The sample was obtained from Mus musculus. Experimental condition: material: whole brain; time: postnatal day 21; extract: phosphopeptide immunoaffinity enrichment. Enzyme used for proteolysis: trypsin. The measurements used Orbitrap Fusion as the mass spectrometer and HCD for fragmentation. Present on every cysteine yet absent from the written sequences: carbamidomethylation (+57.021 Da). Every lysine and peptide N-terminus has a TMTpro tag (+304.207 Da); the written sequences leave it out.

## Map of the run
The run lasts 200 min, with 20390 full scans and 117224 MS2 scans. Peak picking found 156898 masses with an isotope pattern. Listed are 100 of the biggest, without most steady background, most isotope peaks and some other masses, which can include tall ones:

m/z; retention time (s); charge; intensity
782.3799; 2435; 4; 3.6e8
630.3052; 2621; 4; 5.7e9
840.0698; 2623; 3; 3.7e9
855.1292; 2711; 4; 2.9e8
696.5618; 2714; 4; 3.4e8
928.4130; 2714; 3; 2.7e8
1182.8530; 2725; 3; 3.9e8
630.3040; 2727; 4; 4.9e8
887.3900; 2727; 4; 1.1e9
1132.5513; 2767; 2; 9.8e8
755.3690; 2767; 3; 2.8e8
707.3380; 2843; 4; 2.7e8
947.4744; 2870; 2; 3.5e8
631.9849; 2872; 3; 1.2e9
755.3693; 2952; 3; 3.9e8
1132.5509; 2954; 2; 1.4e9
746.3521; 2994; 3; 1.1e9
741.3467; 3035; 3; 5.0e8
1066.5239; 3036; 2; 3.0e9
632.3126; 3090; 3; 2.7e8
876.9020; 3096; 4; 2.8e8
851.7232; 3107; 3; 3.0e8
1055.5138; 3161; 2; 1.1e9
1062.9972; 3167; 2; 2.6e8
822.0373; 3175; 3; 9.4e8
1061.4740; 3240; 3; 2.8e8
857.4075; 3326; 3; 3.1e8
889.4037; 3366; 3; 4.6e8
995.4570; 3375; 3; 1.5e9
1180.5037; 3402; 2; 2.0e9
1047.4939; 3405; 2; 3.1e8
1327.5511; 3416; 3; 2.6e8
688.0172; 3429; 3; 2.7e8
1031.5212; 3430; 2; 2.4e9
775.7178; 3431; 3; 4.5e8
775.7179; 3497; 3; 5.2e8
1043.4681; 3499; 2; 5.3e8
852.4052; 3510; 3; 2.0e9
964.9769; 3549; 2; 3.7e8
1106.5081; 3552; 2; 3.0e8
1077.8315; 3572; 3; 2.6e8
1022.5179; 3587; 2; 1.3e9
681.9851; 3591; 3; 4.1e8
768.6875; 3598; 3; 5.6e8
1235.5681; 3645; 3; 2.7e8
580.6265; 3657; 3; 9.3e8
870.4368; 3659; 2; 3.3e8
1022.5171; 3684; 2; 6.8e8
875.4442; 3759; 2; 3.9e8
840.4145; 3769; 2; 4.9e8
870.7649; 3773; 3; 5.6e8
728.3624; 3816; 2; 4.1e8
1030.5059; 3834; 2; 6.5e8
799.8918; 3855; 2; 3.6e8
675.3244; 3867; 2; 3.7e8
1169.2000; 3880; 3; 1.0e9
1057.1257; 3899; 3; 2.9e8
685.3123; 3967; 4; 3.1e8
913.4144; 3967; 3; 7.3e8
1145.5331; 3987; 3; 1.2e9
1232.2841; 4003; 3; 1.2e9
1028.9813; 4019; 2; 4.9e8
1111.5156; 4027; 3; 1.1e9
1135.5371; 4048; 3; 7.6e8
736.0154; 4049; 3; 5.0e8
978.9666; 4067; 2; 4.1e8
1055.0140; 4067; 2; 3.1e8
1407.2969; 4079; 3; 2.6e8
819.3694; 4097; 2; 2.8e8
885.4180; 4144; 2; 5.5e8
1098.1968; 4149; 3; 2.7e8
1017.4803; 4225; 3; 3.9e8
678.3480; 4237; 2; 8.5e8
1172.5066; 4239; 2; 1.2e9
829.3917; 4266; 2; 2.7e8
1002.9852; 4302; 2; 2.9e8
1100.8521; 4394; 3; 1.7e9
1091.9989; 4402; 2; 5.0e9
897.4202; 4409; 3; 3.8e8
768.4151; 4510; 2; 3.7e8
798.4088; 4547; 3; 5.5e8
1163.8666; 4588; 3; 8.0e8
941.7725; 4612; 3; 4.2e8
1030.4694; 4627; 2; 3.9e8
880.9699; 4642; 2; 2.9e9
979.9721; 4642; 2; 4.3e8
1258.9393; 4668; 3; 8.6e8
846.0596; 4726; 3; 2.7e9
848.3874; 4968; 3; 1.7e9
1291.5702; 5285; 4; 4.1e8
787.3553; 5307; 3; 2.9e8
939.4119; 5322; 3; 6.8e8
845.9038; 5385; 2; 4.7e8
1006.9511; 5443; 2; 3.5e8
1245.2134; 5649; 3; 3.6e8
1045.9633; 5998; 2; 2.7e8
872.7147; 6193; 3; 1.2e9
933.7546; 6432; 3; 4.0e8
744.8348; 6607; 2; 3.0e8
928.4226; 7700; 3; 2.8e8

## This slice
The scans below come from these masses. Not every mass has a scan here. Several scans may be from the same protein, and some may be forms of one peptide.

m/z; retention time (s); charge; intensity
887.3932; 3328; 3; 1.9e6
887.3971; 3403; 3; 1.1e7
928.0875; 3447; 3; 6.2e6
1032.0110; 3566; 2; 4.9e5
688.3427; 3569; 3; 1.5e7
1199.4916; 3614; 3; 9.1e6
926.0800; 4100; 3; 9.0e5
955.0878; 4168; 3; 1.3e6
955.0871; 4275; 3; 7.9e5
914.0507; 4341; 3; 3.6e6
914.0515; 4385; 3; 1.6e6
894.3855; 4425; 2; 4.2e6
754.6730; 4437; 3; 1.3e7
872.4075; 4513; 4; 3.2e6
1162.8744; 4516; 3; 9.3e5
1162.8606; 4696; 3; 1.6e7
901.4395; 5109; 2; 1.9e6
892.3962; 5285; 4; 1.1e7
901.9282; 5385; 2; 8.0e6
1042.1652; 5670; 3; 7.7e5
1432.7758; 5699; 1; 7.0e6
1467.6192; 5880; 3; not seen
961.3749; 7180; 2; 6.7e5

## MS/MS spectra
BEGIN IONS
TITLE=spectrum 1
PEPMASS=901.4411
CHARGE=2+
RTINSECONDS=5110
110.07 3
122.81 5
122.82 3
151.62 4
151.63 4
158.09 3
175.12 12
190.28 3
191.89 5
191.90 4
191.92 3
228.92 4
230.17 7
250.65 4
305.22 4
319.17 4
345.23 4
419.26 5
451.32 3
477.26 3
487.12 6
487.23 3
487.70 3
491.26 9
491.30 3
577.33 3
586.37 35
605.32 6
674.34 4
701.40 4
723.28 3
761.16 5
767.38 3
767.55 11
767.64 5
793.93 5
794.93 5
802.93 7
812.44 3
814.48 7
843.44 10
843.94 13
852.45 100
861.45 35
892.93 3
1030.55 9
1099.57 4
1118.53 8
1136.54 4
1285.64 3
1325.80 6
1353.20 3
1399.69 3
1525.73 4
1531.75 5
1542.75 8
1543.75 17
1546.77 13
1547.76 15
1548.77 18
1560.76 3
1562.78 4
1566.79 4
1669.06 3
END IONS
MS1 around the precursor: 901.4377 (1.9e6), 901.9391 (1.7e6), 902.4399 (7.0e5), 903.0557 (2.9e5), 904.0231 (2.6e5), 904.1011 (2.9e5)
Possible peptides:
* NGES[+79.9663]SELDLQGIR [0.98]
From: Protein canopy homolog 2 (Cnpy2, Q9QXT0)
Peak identities:
158.09 → y1-NH3
175.12 → y1
305.22 → cleaved tag
345.23 → y3
419.26 → b1
577.33 → a3
586.37 → y5
605.32 → b3
674.34 → b4-H3PO4
701.40 → y6
814.48 → y7
852.45 → precursor-H3PO4^2
892.93 → precursor-NH3^2
1030.55 → y9
1099.57 → y10-H3PO4
1118.53 → b8-H3PO4
1285.64 → y12-H3PO4

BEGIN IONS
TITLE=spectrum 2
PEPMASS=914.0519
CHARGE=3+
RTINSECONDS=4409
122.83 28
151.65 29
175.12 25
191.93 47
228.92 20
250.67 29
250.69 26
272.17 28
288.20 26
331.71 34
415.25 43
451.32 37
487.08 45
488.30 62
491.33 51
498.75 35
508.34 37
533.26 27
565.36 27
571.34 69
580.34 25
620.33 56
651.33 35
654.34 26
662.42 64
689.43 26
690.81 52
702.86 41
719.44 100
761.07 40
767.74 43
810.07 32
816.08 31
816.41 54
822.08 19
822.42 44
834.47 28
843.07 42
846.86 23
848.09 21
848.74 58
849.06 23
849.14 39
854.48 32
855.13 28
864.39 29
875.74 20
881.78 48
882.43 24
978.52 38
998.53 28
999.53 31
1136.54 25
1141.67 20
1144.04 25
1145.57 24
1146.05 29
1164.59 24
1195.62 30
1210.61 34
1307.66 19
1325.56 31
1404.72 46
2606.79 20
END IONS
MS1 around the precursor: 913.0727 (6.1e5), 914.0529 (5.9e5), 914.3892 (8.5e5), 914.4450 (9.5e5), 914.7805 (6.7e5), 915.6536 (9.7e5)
Possible peptides:
* LRDS[+79.9663]AS[+79.9663]S[+79.9663]AEDGEGSDGPGGK [0.90]
From: Sterile alpha motif domain-containing protein 14 (Samd14, Q8K070)
Peak identities:
331.71 → y4^2
415.25 → b5-H3PO4^2
451.32 → y1
498.75 → b6-H3PO4^2
508.34 → y2
565.36 → y3
662.42 → y4
689.43 → b3
719.44 → y5
834.47 → y6
978.52 → y8
1164.59 → y10

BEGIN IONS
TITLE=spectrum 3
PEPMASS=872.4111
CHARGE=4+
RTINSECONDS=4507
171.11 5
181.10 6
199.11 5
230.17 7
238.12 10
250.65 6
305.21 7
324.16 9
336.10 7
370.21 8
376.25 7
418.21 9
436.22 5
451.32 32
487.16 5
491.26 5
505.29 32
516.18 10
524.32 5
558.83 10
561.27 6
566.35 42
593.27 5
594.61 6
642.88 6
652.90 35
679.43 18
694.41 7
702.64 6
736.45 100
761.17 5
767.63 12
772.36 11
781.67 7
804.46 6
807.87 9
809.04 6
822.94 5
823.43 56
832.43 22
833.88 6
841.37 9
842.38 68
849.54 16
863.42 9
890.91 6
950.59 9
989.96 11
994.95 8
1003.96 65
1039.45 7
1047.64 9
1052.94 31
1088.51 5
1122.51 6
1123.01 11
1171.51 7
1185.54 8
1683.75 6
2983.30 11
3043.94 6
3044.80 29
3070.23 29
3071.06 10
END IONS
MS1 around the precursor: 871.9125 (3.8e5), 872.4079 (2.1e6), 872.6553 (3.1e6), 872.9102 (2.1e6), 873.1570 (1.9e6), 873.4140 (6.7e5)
Possible peptides:
* AEPHSEDDSRDAS[+79.9663]PPEPAS[+79.9663]PTIGLDK [0.99]
From: Sterile alpha motif domain-containing protein 14 (Samd14, Q8K070)
Peak identities:
171.11 → IG internal
181.10 → PT-H2O internal
199.11 → PT internal
305.21 → cleaved tag
324.16 → PPE internal
336.10 → AS[+79.9663]P internal
370.21 → b4^2
376.25 → b1
451.32 → y1
505.29 → b2
524.32 → y7^2
558.83 → y8-H3PO4^2
566.35 → y2
593.27 → b8^2
642.88 → y10-H3PO4^2
679.43 → y3
736.45 → y4
772.36 → b11^2
804.46 → y13-H3PO4^2
807.87 → b12^2
842.38 → b13-H3PO4^2
849.54 → y5
890.91 → b14-H3PO4^2
950.59 → y6
1003.96 → b16-H3PO4^2
1047.64 → y7
1052.94 → b16^2
1171.51 → b19-H3PO4^2
1185.54 → b8
1683.75 → b13-H3PO4

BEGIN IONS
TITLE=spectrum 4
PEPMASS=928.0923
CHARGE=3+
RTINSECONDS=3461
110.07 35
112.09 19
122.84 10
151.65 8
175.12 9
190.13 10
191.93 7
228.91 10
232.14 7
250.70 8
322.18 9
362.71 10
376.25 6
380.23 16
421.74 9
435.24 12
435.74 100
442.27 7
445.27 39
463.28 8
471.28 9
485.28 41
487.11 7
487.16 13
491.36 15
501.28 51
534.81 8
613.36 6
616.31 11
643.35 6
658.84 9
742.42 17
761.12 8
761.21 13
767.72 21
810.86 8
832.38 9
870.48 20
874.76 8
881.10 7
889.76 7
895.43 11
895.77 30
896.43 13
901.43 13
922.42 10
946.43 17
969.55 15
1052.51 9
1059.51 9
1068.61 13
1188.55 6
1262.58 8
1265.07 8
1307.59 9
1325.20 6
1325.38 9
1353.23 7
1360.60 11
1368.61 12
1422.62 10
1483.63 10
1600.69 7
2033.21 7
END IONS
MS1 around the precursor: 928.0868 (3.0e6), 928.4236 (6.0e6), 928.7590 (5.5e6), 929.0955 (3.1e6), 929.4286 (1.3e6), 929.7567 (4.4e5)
Possible peptides:
* HGGSVQVVSS[+79.9663]TNGELNTDDPTAGR [0.45]
* HGGSVQVVS[+79.9663]STNGELNTDDPTAGR [0.25]
* HGGSVQVVSST[+79.9663]NGELNTDDPTAGR [0.20]
The peaks do not settle the modification site.
From: non-specific serine/threonine protein kinase (Csnk1g3, A0A494BAP2)
Peak identities for the leading candidate:
110.07 → immonium H
112.09 → immonium R-NH3
175.12 → y1
232.14 → y2
322.18 → b4^2
362.71 → b5-H2O^2
435.74 → b6^2
442.27 → b1
485.28 → b7^2
501.28 → y5
534.81 → b8^2
616.31 → y6
643.35 → b4
742.42 → b5
832.38 → y8
870.48 → b6
922.42 → precursor-NH3^3
946.43 → y9
969.55 → b7
1059.51 → y10
1068.61 → b8
1188.55 → y11

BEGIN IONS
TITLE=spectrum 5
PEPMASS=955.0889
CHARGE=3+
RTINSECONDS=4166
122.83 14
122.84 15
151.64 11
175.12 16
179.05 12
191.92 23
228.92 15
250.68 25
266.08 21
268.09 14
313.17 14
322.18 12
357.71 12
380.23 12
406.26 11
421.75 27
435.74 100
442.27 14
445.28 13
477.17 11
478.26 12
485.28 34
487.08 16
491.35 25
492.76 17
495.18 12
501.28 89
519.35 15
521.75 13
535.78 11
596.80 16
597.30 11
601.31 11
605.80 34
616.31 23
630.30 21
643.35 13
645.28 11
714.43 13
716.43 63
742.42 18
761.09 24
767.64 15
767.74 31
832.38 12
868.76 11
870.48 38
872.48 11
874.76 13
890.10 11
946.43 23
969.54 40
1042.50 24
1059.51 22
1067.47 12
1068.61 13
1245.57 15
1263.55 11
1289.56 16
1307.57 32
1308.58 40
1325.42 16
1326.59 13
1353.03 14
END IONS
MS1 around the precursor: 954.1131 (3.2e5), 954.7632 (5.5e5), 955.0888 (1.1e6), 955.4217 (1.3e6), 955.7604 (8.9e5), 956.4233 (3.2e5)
Possible peptides:
* HGGSVQVVS[+79.9663]S[+79.9663]TN[+0.9840]GELNTDDPTAGR [0.60]
* HGGSVQVVS[+79.9663]S[+79.9663]TNGELNTDDPTAGR via the M+1 peak [0.15]
* HGGSVQVVSS[+79.9663]T[+79.9663]NGELNTDDPTAGR via the M+1 peak [0.10]
* HGGSVQVVS[+79.9663]ST[+79.9663]NGELNTDDPTAGR via the M+1 peak [0.05]
From: non-specific serine/threonine protein kinase (Csnk1g3, A0A494BAP2)
Peak identities for the leading candidate:
175.12 → y1
313.17 → b4-H2O^2
322.18 → b4^2
435.74 → b6^2
442.27 → b1
485.28 → b7^2
501.28 → y5
616.31 → y6
643.35 → b4
714.43 → a5
742.42 → b5
832.38 → y8
870.48 → b6
946.43 → y9
969.54 → b7
1059.51 → y10
1068.61 → b8
1245.57 → y12

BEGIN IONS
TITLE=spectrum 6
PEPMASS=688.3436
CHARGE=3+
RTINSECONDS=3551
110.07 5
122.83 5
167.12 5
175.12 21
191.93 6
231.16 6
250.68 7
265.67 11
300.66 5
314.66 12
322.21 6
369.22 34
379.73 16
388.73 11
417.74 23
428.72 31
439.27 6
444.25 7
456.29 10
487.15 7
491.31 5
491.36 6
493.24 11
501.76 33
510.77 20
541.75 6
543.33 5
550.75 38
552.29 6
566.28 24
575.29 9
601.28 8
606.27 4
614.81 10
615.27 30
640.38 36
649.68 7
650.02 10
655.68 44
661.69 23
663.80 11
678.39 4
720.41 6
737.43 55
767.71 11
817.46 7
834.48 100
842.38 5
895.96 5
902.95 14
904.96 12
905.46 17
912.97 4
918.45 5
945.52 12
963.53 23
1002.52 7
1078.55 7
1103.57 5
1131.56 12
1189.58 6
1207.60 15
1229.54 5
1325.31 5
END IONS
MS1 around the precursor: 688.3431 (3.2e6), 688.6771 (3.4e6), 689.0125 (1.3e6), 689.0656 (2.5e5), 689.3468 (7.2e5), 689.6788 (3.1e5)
Possible peptides:
* RS[+79.9663]LDEDEPPPSPLAR [0.99]
From: Sterile alpha motif domain-containing protein 14 (Samd14, Q8K070)
Peak identities:
175.12 → y1
231.16 → b1^2
265.67 → b2-H3PO4^2
314.66 → b2^2
322.21 → b3-H3PO4^2
369.22 → y7^2
379.73 → b4-H3PO4^2
417.74 → y8^2
428.72 → b4^2
439.27 → y4-NH3
444.25 → b5-H3PO4^2
456.29 → y4
493.24 → b5^2
501.76 → b6-H3PO4^2
541.75 → b6-H2O^2
543.33 → y5
550.75 → b6^2
566.28 → b7-H3PO4^2
606.27 → b7-H2O^2
614.81 → b8-H3PO4^2
615.27 → b7^2
640.38 → y6
655.68 → precursor-H3PO4^3
663.80 → b8^2
720.41 → y7-NH3
737.43 → y7
817.46 → y8-NH3
834.48 → y8
895.96 → b14-H3PO4^2
945.52 → y9-H2O
963.53 → y9
1002.52 → b6-H3PO4
1078.55 → y10
1131.56 → b7-H3PO4
1189.58 → y11-H2O
1207.60 → y11
1229.54 → b7

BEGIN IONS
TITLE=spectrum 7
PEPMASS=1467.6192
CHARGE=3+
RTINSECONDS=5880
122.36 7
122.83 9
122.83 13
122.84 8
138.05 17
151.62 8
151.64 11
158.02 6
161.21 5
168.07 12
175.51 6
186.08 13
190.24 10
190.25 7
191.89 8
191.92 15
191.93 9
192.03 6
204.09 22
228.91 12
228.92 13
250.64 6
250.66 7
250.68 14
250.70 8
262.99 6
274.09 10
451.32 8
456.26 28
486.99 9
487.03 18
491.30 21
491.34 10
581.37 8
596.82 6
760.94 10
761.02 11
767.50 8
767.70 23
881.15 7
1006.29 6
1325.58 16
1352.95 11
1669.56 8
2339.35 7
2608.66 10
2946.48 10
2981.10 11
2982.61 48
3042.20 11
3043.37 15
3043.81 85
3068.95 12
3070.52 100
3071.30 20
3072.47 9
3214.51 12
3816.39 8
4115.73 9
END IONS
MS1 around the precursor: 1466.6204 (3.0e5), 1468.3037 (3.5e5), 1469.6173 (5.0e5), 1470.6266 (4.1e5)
Possible peptides: no reliable match

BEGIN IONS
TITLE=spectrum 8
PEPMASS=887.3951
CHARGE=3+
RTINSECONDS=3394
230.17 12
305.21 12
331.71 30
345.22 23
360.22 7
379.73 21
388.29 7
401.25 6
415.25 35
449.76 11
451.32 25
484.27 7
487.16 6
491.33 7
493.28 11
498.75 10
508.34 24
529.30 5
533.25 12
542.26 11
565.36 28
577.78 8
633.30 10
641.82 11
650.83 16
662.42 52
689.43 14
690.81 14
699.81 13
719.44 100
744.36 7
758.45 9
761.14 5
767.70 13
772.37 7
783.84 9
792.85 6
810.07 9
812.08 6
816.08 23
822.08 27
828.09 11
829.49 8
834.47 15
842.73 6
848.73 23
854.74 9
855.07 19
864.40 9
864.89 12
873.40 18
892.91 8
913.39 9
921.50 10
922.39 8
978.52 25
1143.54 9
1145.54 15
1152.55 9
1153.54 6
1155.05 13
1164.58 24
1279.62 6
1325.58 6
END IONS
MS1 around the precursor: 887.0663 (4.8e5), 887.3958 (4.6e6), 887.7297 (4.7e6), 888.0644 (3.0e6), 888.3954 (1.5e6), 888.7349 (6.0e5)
Compared with scan 2, this peptide measures about 79.97 Da lighter. Recurring here: that scan's y2, y3, y4, y4^2, y5, y6, y8 and y10.
Possible peptides:
* LRDS[+79.9663]AS[+79.9663]SAEDGEGSDGPGGK [0.90]
* LRDS[+79.9663]ASS[+79.9663]AEDGEGSDGPGGK [0.05]
The peaks do not settle the modification site.
From: Sterile alpha motif domain-containing protein 14 (Samd14, Q8K070)
Peak identities for the leading candidate:
305.21 → cleaved tag
331.71 → y4^2
345.22 → b3^2
360.22 → y5^2
379.73 → b4-H3PO4^2
415.25 → b5-H3PO4^2
451.32 → y1
498.75 → b6-H3PO4^2
508.34 → y2
542.26 → b7-H3PO4^2
565.36 → y3
577.78 → b8-H3PO4^2
662.42 → y4
689.43 → b3
699.81 → b10-H3PO4^2
719.44 → y5
758.45 → b4-H3PO4
792.85 → b12-H3PO4^2
829.49 → b5-H3PO4
834.47 → y6
854.74 → precursor-H3PO4^3
855.07 → precursor-H3PO4^3+i
921.50 → y7
922.39 → b15-H3PO4^2
978.52 → y8
1164.58 → y10
1279.62 → y11

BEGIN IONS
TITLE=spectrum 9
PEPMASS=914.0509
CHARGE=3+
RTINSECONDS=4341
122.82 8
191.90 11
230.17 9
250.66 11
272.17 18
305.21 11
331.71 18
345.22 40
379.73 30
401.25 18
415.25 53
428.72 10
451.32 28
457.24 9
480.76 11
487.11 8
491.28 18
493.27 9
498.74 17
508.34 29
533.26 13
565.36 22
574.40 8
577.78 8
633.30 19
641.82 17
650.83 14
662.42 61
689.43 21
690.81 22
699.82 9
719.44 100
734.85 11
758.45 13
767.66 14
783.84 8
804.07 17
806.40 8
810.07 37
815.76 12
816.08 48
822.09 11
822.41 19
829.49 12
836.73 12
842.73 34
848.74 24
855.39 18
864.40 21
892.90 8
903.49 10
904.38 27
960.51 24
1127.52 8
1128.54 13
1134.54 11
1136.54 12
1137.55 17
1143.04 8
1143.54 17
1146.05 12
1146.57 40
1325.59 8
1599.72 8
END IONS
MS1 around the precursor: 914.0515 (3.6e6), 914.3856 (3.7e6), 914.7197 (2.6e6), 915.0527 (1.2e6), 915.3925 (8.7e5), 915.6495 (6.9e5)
Same precursor as scan 2. A modification may sit on another residue here, which would move the fragments between the two sites. Recurring here: scan 2's b3, y1, y2, y3, y4, y4^2 and y5.
Possible peptides:
* LRDS[+79.9663]AS[+79.9663]SAEDGEGS[+79.9663]DGPGGK [0.95]
* LRDS[+79.9663]ASS[+79.9663]AEDGEGS[+79.9663]DGPGGK [0.05]
The peaks do not settle the modification site.
From: Sterile alpha motif domain-containing protein 14 (Samd14, Q8K070)
Peak identities for the leading candidate:
305.21 → cleaved tag
331.71 → y4^2
345.22 → b3^2
379.73 → b4-H3PO4^2
415.25 → b5-H3PO4^2
428.72 → b4^2
451.32 → y1
480.76 → y8-H3PO4^2
498.74 → b6-H3PO4^2
508.34 → y2
565.36 → y3
574.40 → b2
577.78 → b8-H3PO4^2
662.42 → y4
689.43 → b3
699.82 → b10-H3PO4^2
719.44 → y5
758.45 → b4-H3PO4
829.49 → b5-H3PO4
903.49 → y7-H3PO4
960.51 → y8-H3PO4
1146.57 → y10-H3PO4

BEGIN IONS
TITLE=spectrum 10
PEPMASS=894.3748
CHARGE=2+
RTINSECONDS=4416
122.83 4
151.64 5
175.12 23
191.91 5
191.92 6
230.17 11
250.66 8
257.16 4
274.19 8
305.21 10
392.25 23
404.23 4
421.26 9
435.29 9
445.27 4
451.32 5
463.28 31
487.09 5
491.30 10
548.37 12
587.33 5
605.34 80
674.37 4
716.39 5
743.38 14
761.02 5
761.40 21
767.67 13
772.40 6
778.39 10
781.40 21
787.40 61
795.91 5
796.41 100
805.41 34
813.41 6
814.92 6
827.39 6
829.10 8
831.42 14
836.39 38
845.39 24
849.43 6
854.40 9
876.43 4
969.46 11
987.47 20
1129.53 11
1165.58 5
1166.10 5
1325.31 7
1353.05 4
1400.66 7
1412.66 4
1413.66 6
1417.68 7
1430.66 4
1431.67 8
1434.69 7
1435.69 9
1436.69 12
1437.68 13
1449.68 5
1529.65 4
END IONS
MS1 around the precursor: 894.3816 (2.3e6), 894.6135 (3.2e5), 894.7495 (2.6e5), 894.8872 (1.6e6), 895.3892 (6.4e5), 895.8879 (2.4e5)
Possible peptides:
* SAPSS[+79.9663]DSS[+79.9663]PSFVR [0.60]
* SAPS[+79.9663]SDSS[+79.9663]PSFVR [0.25]
The peaks do not settle the modification site.
From: Sterile alpha motif domain-containing protein 14 (Samd14, Q8K070)
Peak identities for the leading candidate:
175.12 → y1
257.16 → y2-NH3
274.19 → y2
305.21 → cleaved tag
392.25 → b1
404.23 → y3-NH3
421.26 → y3
435.29 → a2
445.27 → b2-H2O
463.28 → b2
587.33 → y5-H2O
605.34 → y5
674.37 → y6-H3PO4
716.39 → b5-H3PO4
761.40 → y7-H3PO4
831.42 → b6-H3PO4
845.39 → precursor-H3PO4^2
876.43 → y8-H3PO4

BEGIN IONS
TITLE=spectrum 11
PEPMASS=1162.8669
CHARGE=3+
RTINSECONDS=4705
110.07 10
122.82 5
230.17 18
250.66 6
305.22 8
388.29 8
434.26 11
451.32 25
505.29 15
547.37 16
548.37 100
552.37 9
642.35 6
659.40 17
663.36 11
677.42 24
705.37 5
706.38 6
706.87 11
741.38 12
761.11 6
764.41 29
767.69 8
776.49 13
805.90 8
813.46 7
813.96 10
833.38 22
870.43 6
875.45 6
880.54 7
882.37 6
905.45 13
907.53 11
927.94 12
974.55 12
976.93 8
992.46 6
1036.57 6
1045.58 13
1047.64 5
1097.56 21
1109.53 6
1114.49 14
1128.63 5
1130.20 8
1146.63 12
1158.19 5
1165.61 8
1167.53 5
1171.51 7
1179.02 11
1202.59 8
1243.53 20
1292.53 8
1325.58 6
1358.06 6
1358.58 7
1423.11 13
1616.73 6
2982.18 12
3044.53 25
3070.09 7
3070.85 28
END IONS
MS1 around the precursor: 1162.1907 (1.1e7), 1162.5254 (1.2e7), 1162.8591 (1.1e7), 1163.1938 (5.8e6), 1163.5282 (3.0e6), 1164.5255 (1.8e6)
Possible peptides:
* AEPHS[+79.9663]EDDSRDAS[+79.9663]PPEPASPTIGLDK [0.40]
* AEPHSEDDS[+79.9663]RDAS[+79.9663]PPEPASPTIGLDK [0.10]
* AEPHS[+79.9663]EDDS[+79.9663]RDASPPEPASPTIGLDK [0.10]
The peaks do not settle the modification site.
From: Sterile alpha motif domain-containing protein 14 (Samd14, Q8K070), if the peptide is right
Peak identities for the leading candidate:
110.07 → immonium H
305.22 → cleaved tag
451.32 → y1
505.29 → b2
813.46 → y13^2
813.96 → y13^2+i
882.37 → b13-H3PO4^2
1047.64 → y7
1130.20 → precursor-H3PO4^3
1167.53 → b8-H3PO4
1171.51 → b19-H3PO4^2

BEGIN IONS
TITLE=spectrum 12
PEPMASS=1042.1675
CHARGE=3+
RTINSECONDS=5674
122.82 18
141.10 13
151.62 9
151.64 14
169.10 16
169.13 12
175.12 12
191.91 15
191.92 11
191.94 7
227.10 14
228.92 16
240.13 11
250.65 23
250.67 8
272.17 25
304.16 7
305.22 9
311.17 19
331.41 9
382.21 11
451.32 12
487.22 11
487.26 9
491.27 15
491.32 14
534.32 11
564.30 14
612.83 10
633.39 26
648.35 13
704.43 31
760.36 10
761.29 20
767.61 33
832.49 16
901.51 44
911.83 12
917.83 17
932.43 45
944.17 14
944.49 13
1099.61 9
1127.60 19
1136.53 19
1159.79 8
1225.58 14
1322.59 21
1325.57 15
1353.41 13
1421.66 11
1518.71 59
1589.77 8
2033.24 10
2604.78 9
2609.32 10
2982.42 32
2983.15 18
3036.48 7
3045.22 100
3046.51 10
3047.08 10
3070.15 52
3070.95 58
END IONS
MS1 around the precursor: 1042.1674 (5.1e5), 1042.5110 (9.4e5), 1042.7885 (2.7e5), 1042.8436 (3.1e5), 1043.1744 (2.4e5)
Possible peptides:
* ASAVAQS[+79.9663]PEPAAAAPVGEGFPETTEAER [0.99]
From: YEATS domain-containing protein 2 (Yeats2, Q3TUF7)
Peak identities:
175.12 → y1
240.13 → PAA internal
304.16 → y2
305.22 → cleaved tag
311.17 → PAAA internal
382.21 → PAAAA internal
487.22 → y4-NH3
534.32 → b3
633.39 → b4
704.43 → b5
832.49 → b6
901.51 → b7-H3PO4
932.43 → y8
1127.60 → b9-H3PO4
1136.53 → y10
1225.58 → b9
1322.59 → y12
1421.66 → y13
1518.71 → y14

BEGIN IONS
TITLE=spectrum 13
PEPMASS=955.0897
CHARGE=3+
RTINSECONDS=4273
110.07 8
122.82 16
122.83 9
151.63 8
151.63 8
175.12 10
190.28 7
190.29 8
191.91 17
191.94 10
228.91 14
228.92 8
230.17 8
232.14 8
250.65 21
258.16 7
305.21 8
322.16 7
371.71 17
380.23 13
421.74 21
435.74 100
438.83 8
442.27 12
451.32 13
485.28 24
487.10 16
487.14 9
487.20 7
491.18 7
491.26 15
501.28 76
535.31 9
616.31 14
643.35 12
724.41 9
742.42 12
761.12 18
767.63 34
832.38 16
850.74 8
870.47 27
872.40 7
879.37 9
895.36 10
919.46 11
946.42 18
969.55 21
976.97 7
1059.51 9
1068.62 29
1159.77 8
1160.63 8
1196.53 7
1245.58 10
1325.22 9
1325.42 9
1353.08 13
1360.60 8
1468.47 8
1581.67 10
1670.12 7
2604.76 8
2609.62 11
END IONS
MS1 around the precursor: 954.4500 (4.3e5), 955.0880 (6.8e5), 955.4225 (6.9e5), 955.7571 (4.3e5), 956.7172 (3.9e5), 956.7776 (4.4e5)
Possible peptides:
* HGGSVQVVS[+79.9663]S[+79.9663]TN[+0.9840]GELNTDDPTAGR [0.85]
From: non-specific serine/threonine protein kinase (Csnk1g3, A0A494BAP2)
Peak identities:
110.07 → immonium H
175.12 → y1
232.14 → y2
305.21 → cleaved tag
371.71 → b5^2
435.74 → b6^2
442.27 → b1
485.28 → b7^2
501.28 → y5
616.31 → y6
643.35 → b4
724.41 → b5-H2O
742.42 → b5
832.38 → y8
870.47 → b6
946.42 → y9
969.55 → b7
1059.51 → y10
1068.62 → b8
1245.58 → y12
1360.60 → y13

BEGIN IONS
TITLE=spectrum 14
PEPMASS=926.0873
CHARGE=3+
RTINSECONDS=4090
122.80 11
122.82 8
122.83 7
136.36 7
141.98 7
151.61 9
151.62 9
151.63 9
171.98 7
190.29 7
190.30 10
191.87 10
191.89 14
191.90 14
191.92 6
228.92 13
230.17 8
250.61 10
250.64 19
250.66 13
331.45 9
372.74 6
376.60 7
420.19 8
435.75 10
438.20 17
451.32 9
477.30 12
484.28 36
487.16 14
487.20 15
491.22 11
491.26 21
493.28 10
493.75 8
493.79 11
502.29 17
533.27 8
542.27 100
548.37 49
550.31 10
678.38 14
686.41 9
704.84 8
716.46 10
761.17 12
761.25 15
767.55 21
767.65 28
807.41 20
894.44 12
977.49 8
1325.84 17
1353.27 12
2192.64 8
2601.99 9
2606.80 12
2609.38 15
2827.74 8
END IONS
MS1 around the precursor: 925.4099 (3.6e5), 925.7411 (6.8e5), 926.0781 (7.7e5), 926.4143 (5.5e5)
Possible peptides:
* SASQESTLSDDST[+79.9663]PPSSS[+79.9663]PK [0.15]
* SASQEST[+79.9663]LSDDSTPPSSS[+79.9663]PK [0.15]
* SASQESTLS[+79.9663]DDSTPPSSS[+79.9663]PK [0.10]
* SASQESTLSDDS[+79.9663]TPPSSS[+79.9663]PK [0.10]
The peaks do not settle the modification site.
From: Sterile alpha motif domain-containing protein 14 (Samd14, Q8K070), if the peptide is right
Peak identities for the leading candidate:
451.32 → y1
493.28 → y7-H3PO4^2
493.75 → y6^2
493.79 → y7-H3PO4^2+i
533.27 → y7-H2O^2
542.27 → y7^2
548.37 → y2
550.31 → b3
678.38 → b4
807.41 → b5
894.44 → b6
977.49 → b7-H2O

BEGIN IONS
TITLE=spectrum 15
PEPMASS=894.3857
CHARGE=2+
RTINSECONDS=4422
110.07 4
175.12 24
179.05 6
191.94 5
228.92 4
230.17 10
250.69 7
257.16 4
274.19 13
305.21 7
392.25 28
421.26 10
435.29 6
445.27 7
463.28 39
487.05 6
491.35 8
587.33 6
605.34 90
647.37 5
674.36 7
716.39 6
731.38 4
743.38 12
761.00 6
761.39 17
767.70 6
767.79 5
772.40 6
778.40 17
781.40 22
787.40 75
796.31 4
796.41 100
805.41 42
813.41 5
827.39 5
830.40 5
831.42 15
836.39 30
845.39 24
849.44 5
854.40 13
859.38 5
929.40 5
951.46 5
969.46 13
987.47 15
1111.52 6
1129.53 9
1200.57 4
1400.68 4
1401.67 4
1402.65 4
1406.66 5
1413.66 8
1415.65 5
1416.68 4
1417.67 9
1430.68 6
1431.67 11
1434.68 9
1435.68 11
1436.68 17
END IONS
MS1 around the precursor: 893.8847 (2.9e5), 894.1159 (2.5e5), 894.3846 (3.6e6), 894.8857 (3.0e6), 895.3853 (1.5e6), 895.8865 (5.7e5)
Possible peptides:
* SAPSS[+79.9663]DSS[+79.9663]PSFVR [0.90]
From: Sterile alpha motif domain-containing protein 14 (Samd14, Q8K070)
Peak identities:
175.12 → y1
257.16 → y2-NH3
274.19 → y2
305.21 → cleaved tag
392.25 → b1
421.26 → y3
435.29 → a2
445.27 → b2-H2O
463.28 → b2
587.33 → y5-H2O
605.34 → y5
647.37 → b4
674.36 → y6-H3PO4
716.39 → b5-H3PO4
761.39 → y7-H3PO4
831.42 → b6-H3PO4
845.39 → precursor-H3PO4^2
859.38 → y7
929.40 → b6

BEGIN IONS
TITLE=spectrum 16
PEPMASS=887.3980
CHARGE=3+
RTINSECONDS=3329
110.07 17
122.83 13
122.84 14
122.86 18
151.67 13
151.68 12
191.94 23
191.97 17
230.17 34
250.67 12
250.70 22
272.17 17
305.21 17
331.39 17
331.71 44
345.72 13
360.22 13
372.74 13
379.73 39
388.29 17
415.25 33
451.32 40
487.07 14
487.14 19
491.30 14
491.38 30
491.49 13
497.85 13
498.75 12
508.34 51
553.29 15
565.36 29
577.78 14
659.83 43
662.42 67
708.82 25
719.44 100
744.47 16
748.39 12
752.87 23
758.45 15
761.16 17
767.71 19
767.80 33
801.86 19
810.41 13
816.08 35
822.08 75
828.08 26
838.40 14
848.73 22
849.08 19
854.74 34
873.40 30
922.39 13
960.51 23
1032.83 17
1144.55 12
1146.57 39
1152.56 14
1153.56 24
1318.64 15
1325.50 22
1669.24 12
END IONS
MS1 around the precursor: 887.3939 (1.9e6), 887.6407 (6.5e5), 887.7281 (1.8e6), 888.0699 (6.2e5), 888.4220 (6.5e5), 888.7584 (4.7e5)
Same precursor as scan 8. A modification may sit on another residue here, which would move the fragments between the two sites. The peaks in common include scan 8's y1, y2, y3, y4, y4^2, y5 and y5^2.
Possible peptides:
* LRDS[+79.9663]ASSAEDGEGS[+79.9663]DGPGGK [0.90]
From: Sterile alpha motif domain-containing protein 14 (Samd14, Q8K070)
Peak identities:
305.21 → cleaved tag
331.71 → y4^2
360.22 → y5^2
379.73 → b4-H3PO4^2
415.25 → b5-H3PO4^2
451.32 → y1
498.75 → b6-H2O^2
508.34 → y2
565.36 → y3
577.78 → b8-H2O^2
659.83 → b10-H3PO4^2
662.42 → y4
708.82 → b10^2
719.44 → y5
752.87 → b12-H3PO4^2
758.45 → b4-H3PO4
801.86 → b12^2
854.74 → precursor-H3PO4^3
922.39 → b15-H3PO4^2
960.51 → y8-H3PO4
1146.57 → y10-H3PO4

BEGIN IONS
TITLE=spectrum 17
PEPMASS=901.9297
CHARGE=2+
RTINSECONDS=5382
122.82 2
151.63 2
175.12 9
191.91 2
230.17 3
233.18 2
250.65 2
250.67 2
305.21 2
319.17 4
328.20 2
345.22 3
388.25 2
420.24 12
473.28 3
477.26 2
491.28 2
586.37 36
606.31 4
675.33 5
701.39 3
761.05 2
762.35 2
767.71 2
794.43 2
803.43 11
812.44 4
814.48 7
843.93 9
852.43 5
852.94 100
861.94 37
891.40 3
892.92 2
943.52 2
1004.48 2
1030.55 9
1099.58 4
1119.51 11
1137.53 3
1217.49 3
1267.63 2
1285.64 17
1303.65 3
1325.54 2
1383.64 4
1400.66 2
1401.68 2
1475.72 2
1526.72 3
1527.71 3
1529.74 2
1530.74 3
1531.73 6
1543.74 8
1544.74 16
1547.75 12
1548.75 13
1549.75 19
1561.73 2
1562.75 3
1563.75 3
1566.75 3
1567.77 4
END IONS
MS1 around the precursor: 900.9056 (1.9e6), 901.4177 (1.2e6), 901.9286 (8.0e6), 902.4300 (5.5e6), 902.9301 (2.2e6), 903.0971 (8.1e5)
Compared with scan 1, this peptide measures about 0.98 Da heavier. Recurring here: scan 1's y1, y3, y5, y6, y7 and y9. Shifted by that mass: scan 1's b1 to 420.24, b3 to 606.31.
Possible peptides:
* N[+0.9840]GES[+79.9663]SELDLQGIR [0.90]
From: Protein canopy homolog 2 (Cnpy2, Q9QXT0)
Peak identities:
175.12 → y1
305.21 → cleaved tag
328.20 → y3-NH3
345.22 → y3
420.24 → b1
473.28 → y4
477.26 → b2
586.37 → y5
606.31 → b3
675.33 → b4-H3PO4
701.39 → y6
762.35 → b5-H3PO4
814.48 → y7
852.94 → precursor-H3PO4^2
891.40 → b6-H3PO4
892.92 → precursor-H2O^2
943.52 → y8
1004.48 → b7-H3PO4
1030.55 → y9
1099.58 → y10-H3PO4
1119.51 → b8-H3PO4
1217.49 → b8
1285.64 → y12-H3PO4

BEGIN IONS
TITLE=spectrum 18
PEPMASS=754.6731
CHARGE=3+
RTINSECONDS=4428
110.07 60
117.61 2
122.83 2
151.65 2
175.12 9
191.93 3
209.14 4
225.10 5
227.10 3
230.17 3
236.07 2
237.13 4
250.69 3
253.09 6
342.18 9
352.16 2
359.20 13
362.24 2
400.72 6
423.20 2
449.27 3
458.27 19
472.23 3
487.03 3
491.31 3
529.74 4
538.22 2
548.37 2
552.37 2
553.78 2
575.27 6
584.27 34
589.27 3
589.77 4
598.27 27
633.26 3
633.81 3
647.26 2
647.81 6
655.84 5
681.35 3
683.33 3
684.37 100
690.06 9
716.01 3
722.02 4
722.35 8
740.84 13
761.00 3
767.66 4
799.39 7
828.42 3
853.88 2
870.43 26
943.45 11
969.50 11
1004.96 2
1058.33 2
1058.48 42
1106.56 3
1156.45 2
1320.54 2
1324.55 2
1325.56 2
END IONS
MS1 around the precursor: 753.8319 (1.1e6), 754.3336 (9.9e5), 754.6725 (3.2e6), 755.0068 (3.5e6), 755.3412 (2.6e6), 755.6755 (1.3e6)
Possible peptides:
* GSYS[+79.9663]FDDHVADPEVPSR [0.95]
From: Transcription factor HIVEP3 (Hivep3, A2A884)
Peak identities:
110.07 → immonium H
175.12 → y1
209.14 → HV-CO internal
225.10 → DH-CO internal
227.10 → PE internal
237.13 → HV internal
253.09 → DH internal
342.18 → y3-NH3
352.16 → DHV internal
359.20 → y3
362.24 → b1
423.20 → DHVA internal
449.27 → b2
458.27 → y4
553.78 → y10^2
598.27 → b8-H3PO4^2
647.26 → b8^2
647.81 → b9-H3PO4^2
681.35 → b4-H3PO4
683.33 → b10-H3PO4^2
684.37 → y6
722.02 → precursor-H3PO4^3
722.35 → precursor-H3PO4^3+i
740.84 → b11-H3PO4^2
799.39 → y7
828.42 → b5-H3PO4
853.88 → b13-H3PO4^2
870.43 → y8
943.45 → b6-H3PO4
969.50 → y9
1058.48 → b7-H3PO4
1106.56 → y10
1156.45 → b7

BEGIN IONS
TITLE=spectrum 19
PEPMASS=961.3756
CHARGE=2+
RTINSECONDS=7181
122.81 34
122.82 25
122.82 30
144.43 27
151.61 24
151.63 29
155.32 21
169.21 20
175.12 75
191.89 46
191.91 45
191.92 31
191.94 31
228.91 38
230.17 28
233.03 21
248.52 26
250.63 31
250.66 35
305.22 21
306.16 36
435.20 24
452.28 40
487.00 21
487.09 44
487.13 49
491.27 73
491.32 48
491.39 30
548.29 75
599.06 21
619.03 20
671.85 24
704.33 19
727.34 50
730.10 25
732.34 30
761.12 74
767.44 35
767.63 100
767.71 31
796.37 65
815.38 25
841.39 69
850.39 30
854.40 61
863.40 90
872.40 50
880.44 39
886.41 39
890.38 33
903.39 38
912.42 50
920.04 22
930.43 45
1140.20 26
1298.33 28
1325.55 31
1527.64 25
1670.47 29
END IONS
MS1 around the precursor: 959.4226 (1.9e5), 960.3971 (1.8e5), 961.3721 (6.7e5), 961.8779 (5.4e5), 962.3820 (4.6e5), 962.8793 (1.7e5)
Possible peptides:
* FCDS[+79.9663]PTS[+79.9663]DLEMR [0.80]
* FCDS[+79.9663]PT[+79.9663]SDLEMR [0.15]
The peaks do not settle the modification site.
From: Zinc finger protein 609 (Znf609, Q8BZ47)
Peak identities for the leading candidate:
175.12 → y1
305.22 → cleaved tag
306.16 → y2
435.20 → y3
452.28 → b1
548.29 → y4
727.34 → b3
732.34 → y6-H3PO4
796.37 → b4-H3PO4
930.43 → y8-H3PO4

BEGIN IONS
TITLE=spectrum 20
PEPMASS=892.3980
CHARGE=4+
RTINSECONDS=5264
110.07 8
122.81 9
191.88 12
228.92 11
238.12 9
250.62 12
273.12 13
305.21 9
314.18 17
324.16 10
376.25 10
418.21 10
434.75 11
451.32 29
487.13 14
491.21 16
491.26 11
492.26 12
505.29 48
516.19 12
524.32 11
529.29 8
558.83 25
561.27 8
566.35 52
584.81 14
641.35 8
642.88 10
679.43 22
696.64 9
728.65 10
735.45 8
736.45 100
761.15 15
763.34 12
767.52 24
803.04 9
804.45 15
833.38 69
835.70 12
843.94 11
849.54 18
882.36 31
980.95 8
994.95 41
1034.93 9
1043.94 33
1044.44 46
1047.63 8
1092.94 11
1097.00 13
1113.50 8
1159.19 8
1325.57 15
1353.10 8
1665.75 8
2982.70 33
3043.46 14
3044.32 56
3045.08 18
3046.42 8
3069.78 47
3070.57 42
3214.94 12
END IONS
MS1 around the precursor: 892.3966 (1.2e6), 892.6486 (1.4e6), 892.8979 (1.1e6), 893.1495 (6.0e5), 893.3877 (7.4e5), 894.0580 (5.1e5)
Relative to scan 3, the neutral mass is about 79.95 Da heavier. Recurring here: scan 3's b1, b2, y1, y2, y3, y4, y5 and y7^2. Shifted by that mass, divided by the ion's charge: that scan's b16^2 to 1092.94.
Possible peptides:
* AEPHS[+79.9663]EDDSRDAS[+79.9663]PPEPAS[+79.9663]PTIGLDK [0.65]
* AEPHSEDDS[+79.9663]RDAS[+79.9663]PPEPAS[+79.9663]PTIGLDK [0.25]
The peaks do not settle the modification site.
From: Sterile alpha motif domain-containing protein 14 (Samd14, Q8K070)
Peak identities for the leading candidate:
110.07 → immonium H
305.21 → cleaved tag
324.16 → PPE internal
376.25 → b1
451.32 → y1
505.29 → b2
524.32 → y7^2
558.83 → y8-H3PO4^2
566.35 → y2
642.88 → y10-H3PO4^2
679.43 → y3
736.45 → y4
763.34 → b11-H3PO4^2
804.45 → y13-H3PO4^2
849.54 → y5
882.36 → b13-H3PO4^2
1043.94 → b16-H3PO4^2
1044.44 → b16-H3PO4^2+i
1092.94 → b16^2

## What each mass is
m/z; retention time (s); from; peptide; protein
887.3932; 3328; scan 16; LRDS[+79.9663]ASSAEDGEGS[+79.9663]DGPGGK; Samd14
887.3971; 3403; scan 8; LRDS[+79.9663]AS[+79.9663]SAEDGEGSDGPGGK (site uncertain); Samd14
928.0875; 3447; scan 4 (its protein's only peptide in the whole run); HGGSVQVVSS[+79.9663]TNGELNTDDPTAGR (site uncertain); Csnk1g3 (rests on one peptide)
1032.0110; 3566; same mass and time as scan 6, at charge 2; RS[+79.9663]LDEDEPPPSPLAR; Samd14
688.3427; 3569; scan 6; RS[+79.9663]LDEDEPPPSPLAR; Samd14
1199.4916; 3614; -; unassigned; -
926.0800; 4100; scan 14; SASQESTLSDDST[+79.9663]PPSSS[+79.9663]PK (only a guess); Samd14, if the peptide is right
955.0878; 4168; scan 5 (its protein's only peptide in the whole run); HGGSVQVVS[+79.9663]S[+79.9663]TN[+0.9840]GELNTDDPTAGR (modification uncertain); Csnk1g3 (rests on one peptide)
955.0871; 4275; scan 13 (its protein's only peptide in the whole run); HGGSVQVVS[+79.9663]S[+79.9663]TN[+0.9840]GELNTDDPTAGR; Csnk1g3 (rests on one peptide)
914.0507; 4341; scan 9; LRDS[+79.9663]AS[+79.9663]SAEDGEGS[+79.9663]DGPGGK (site uncertain); Samd14
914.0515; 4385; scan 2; LRDS[+79.9663]AS[+79.9663]S[+79.9663]AEDGEGSDGPGGK; Samd14
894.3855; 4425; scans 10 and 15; SAPSS[+79.9663]DSS[+79.9663]PSFVR; Samd14
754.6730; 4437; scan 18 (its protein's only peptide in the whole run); GSYS[+79.9663]FDDHVADPEVPSR; Hivep3 (rests on one peptide)
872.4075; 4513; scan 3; AEPHSEDDSRDAS[+79.9663]PPEPAS[+79.9663]PTIGLDK; Samd14
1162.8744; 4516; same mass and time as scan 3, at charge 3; AEPHSEDDSRDAS[+79.9663]PPEPAS[+79.9663]PTIGLDK; Samd14
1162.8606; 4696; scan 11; AEPHS[+79.9663]EDDSRDAS[+79.9663]PPEPASPTIGLDK (only a guess); Samd14, if the peptide is right
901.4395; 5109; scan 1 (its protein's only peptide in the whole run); NGES[+79.9663]SELDLQGIR; Cnpy2 (rests on one peptide)
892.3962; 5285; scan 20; AEPHS[+79.9663]EDDSRDAS[+79.9663]PPEPAS[+79.9663]PTIGLDK (site uncertain); Samd14
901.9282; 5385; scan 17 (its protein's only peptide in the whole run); N[+0.9840]GES[+79.9663]SELDLQGIR; Cnpy2 (rests on one peptide)
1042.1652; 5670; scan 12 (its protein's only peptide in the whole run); ASAVAQS[+79.9663]PEPAAAAPVGEGFPETTEAER; Yeats2 (rests on one peptide)
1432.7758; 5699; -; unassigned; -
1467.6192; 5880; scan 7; unassigned; -
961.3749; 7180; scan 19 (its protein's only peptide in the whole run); FCDS[+79.9663]PTS[+79.9663]DLEMR (site uncertain); Znf609 (rests on one peptide)

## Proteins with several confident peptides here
- Scans 2, 3, 6, 8, 9, 10, 15, 16 and 20: 4 peptides of Sterile alpha motif domain-containing protein 14 (Samd14, Q8K070). These scans cover residues 51-70, 107-121, 144-156 and 161-186 of its 417 residues. Scans 11 and 14 may belong here too.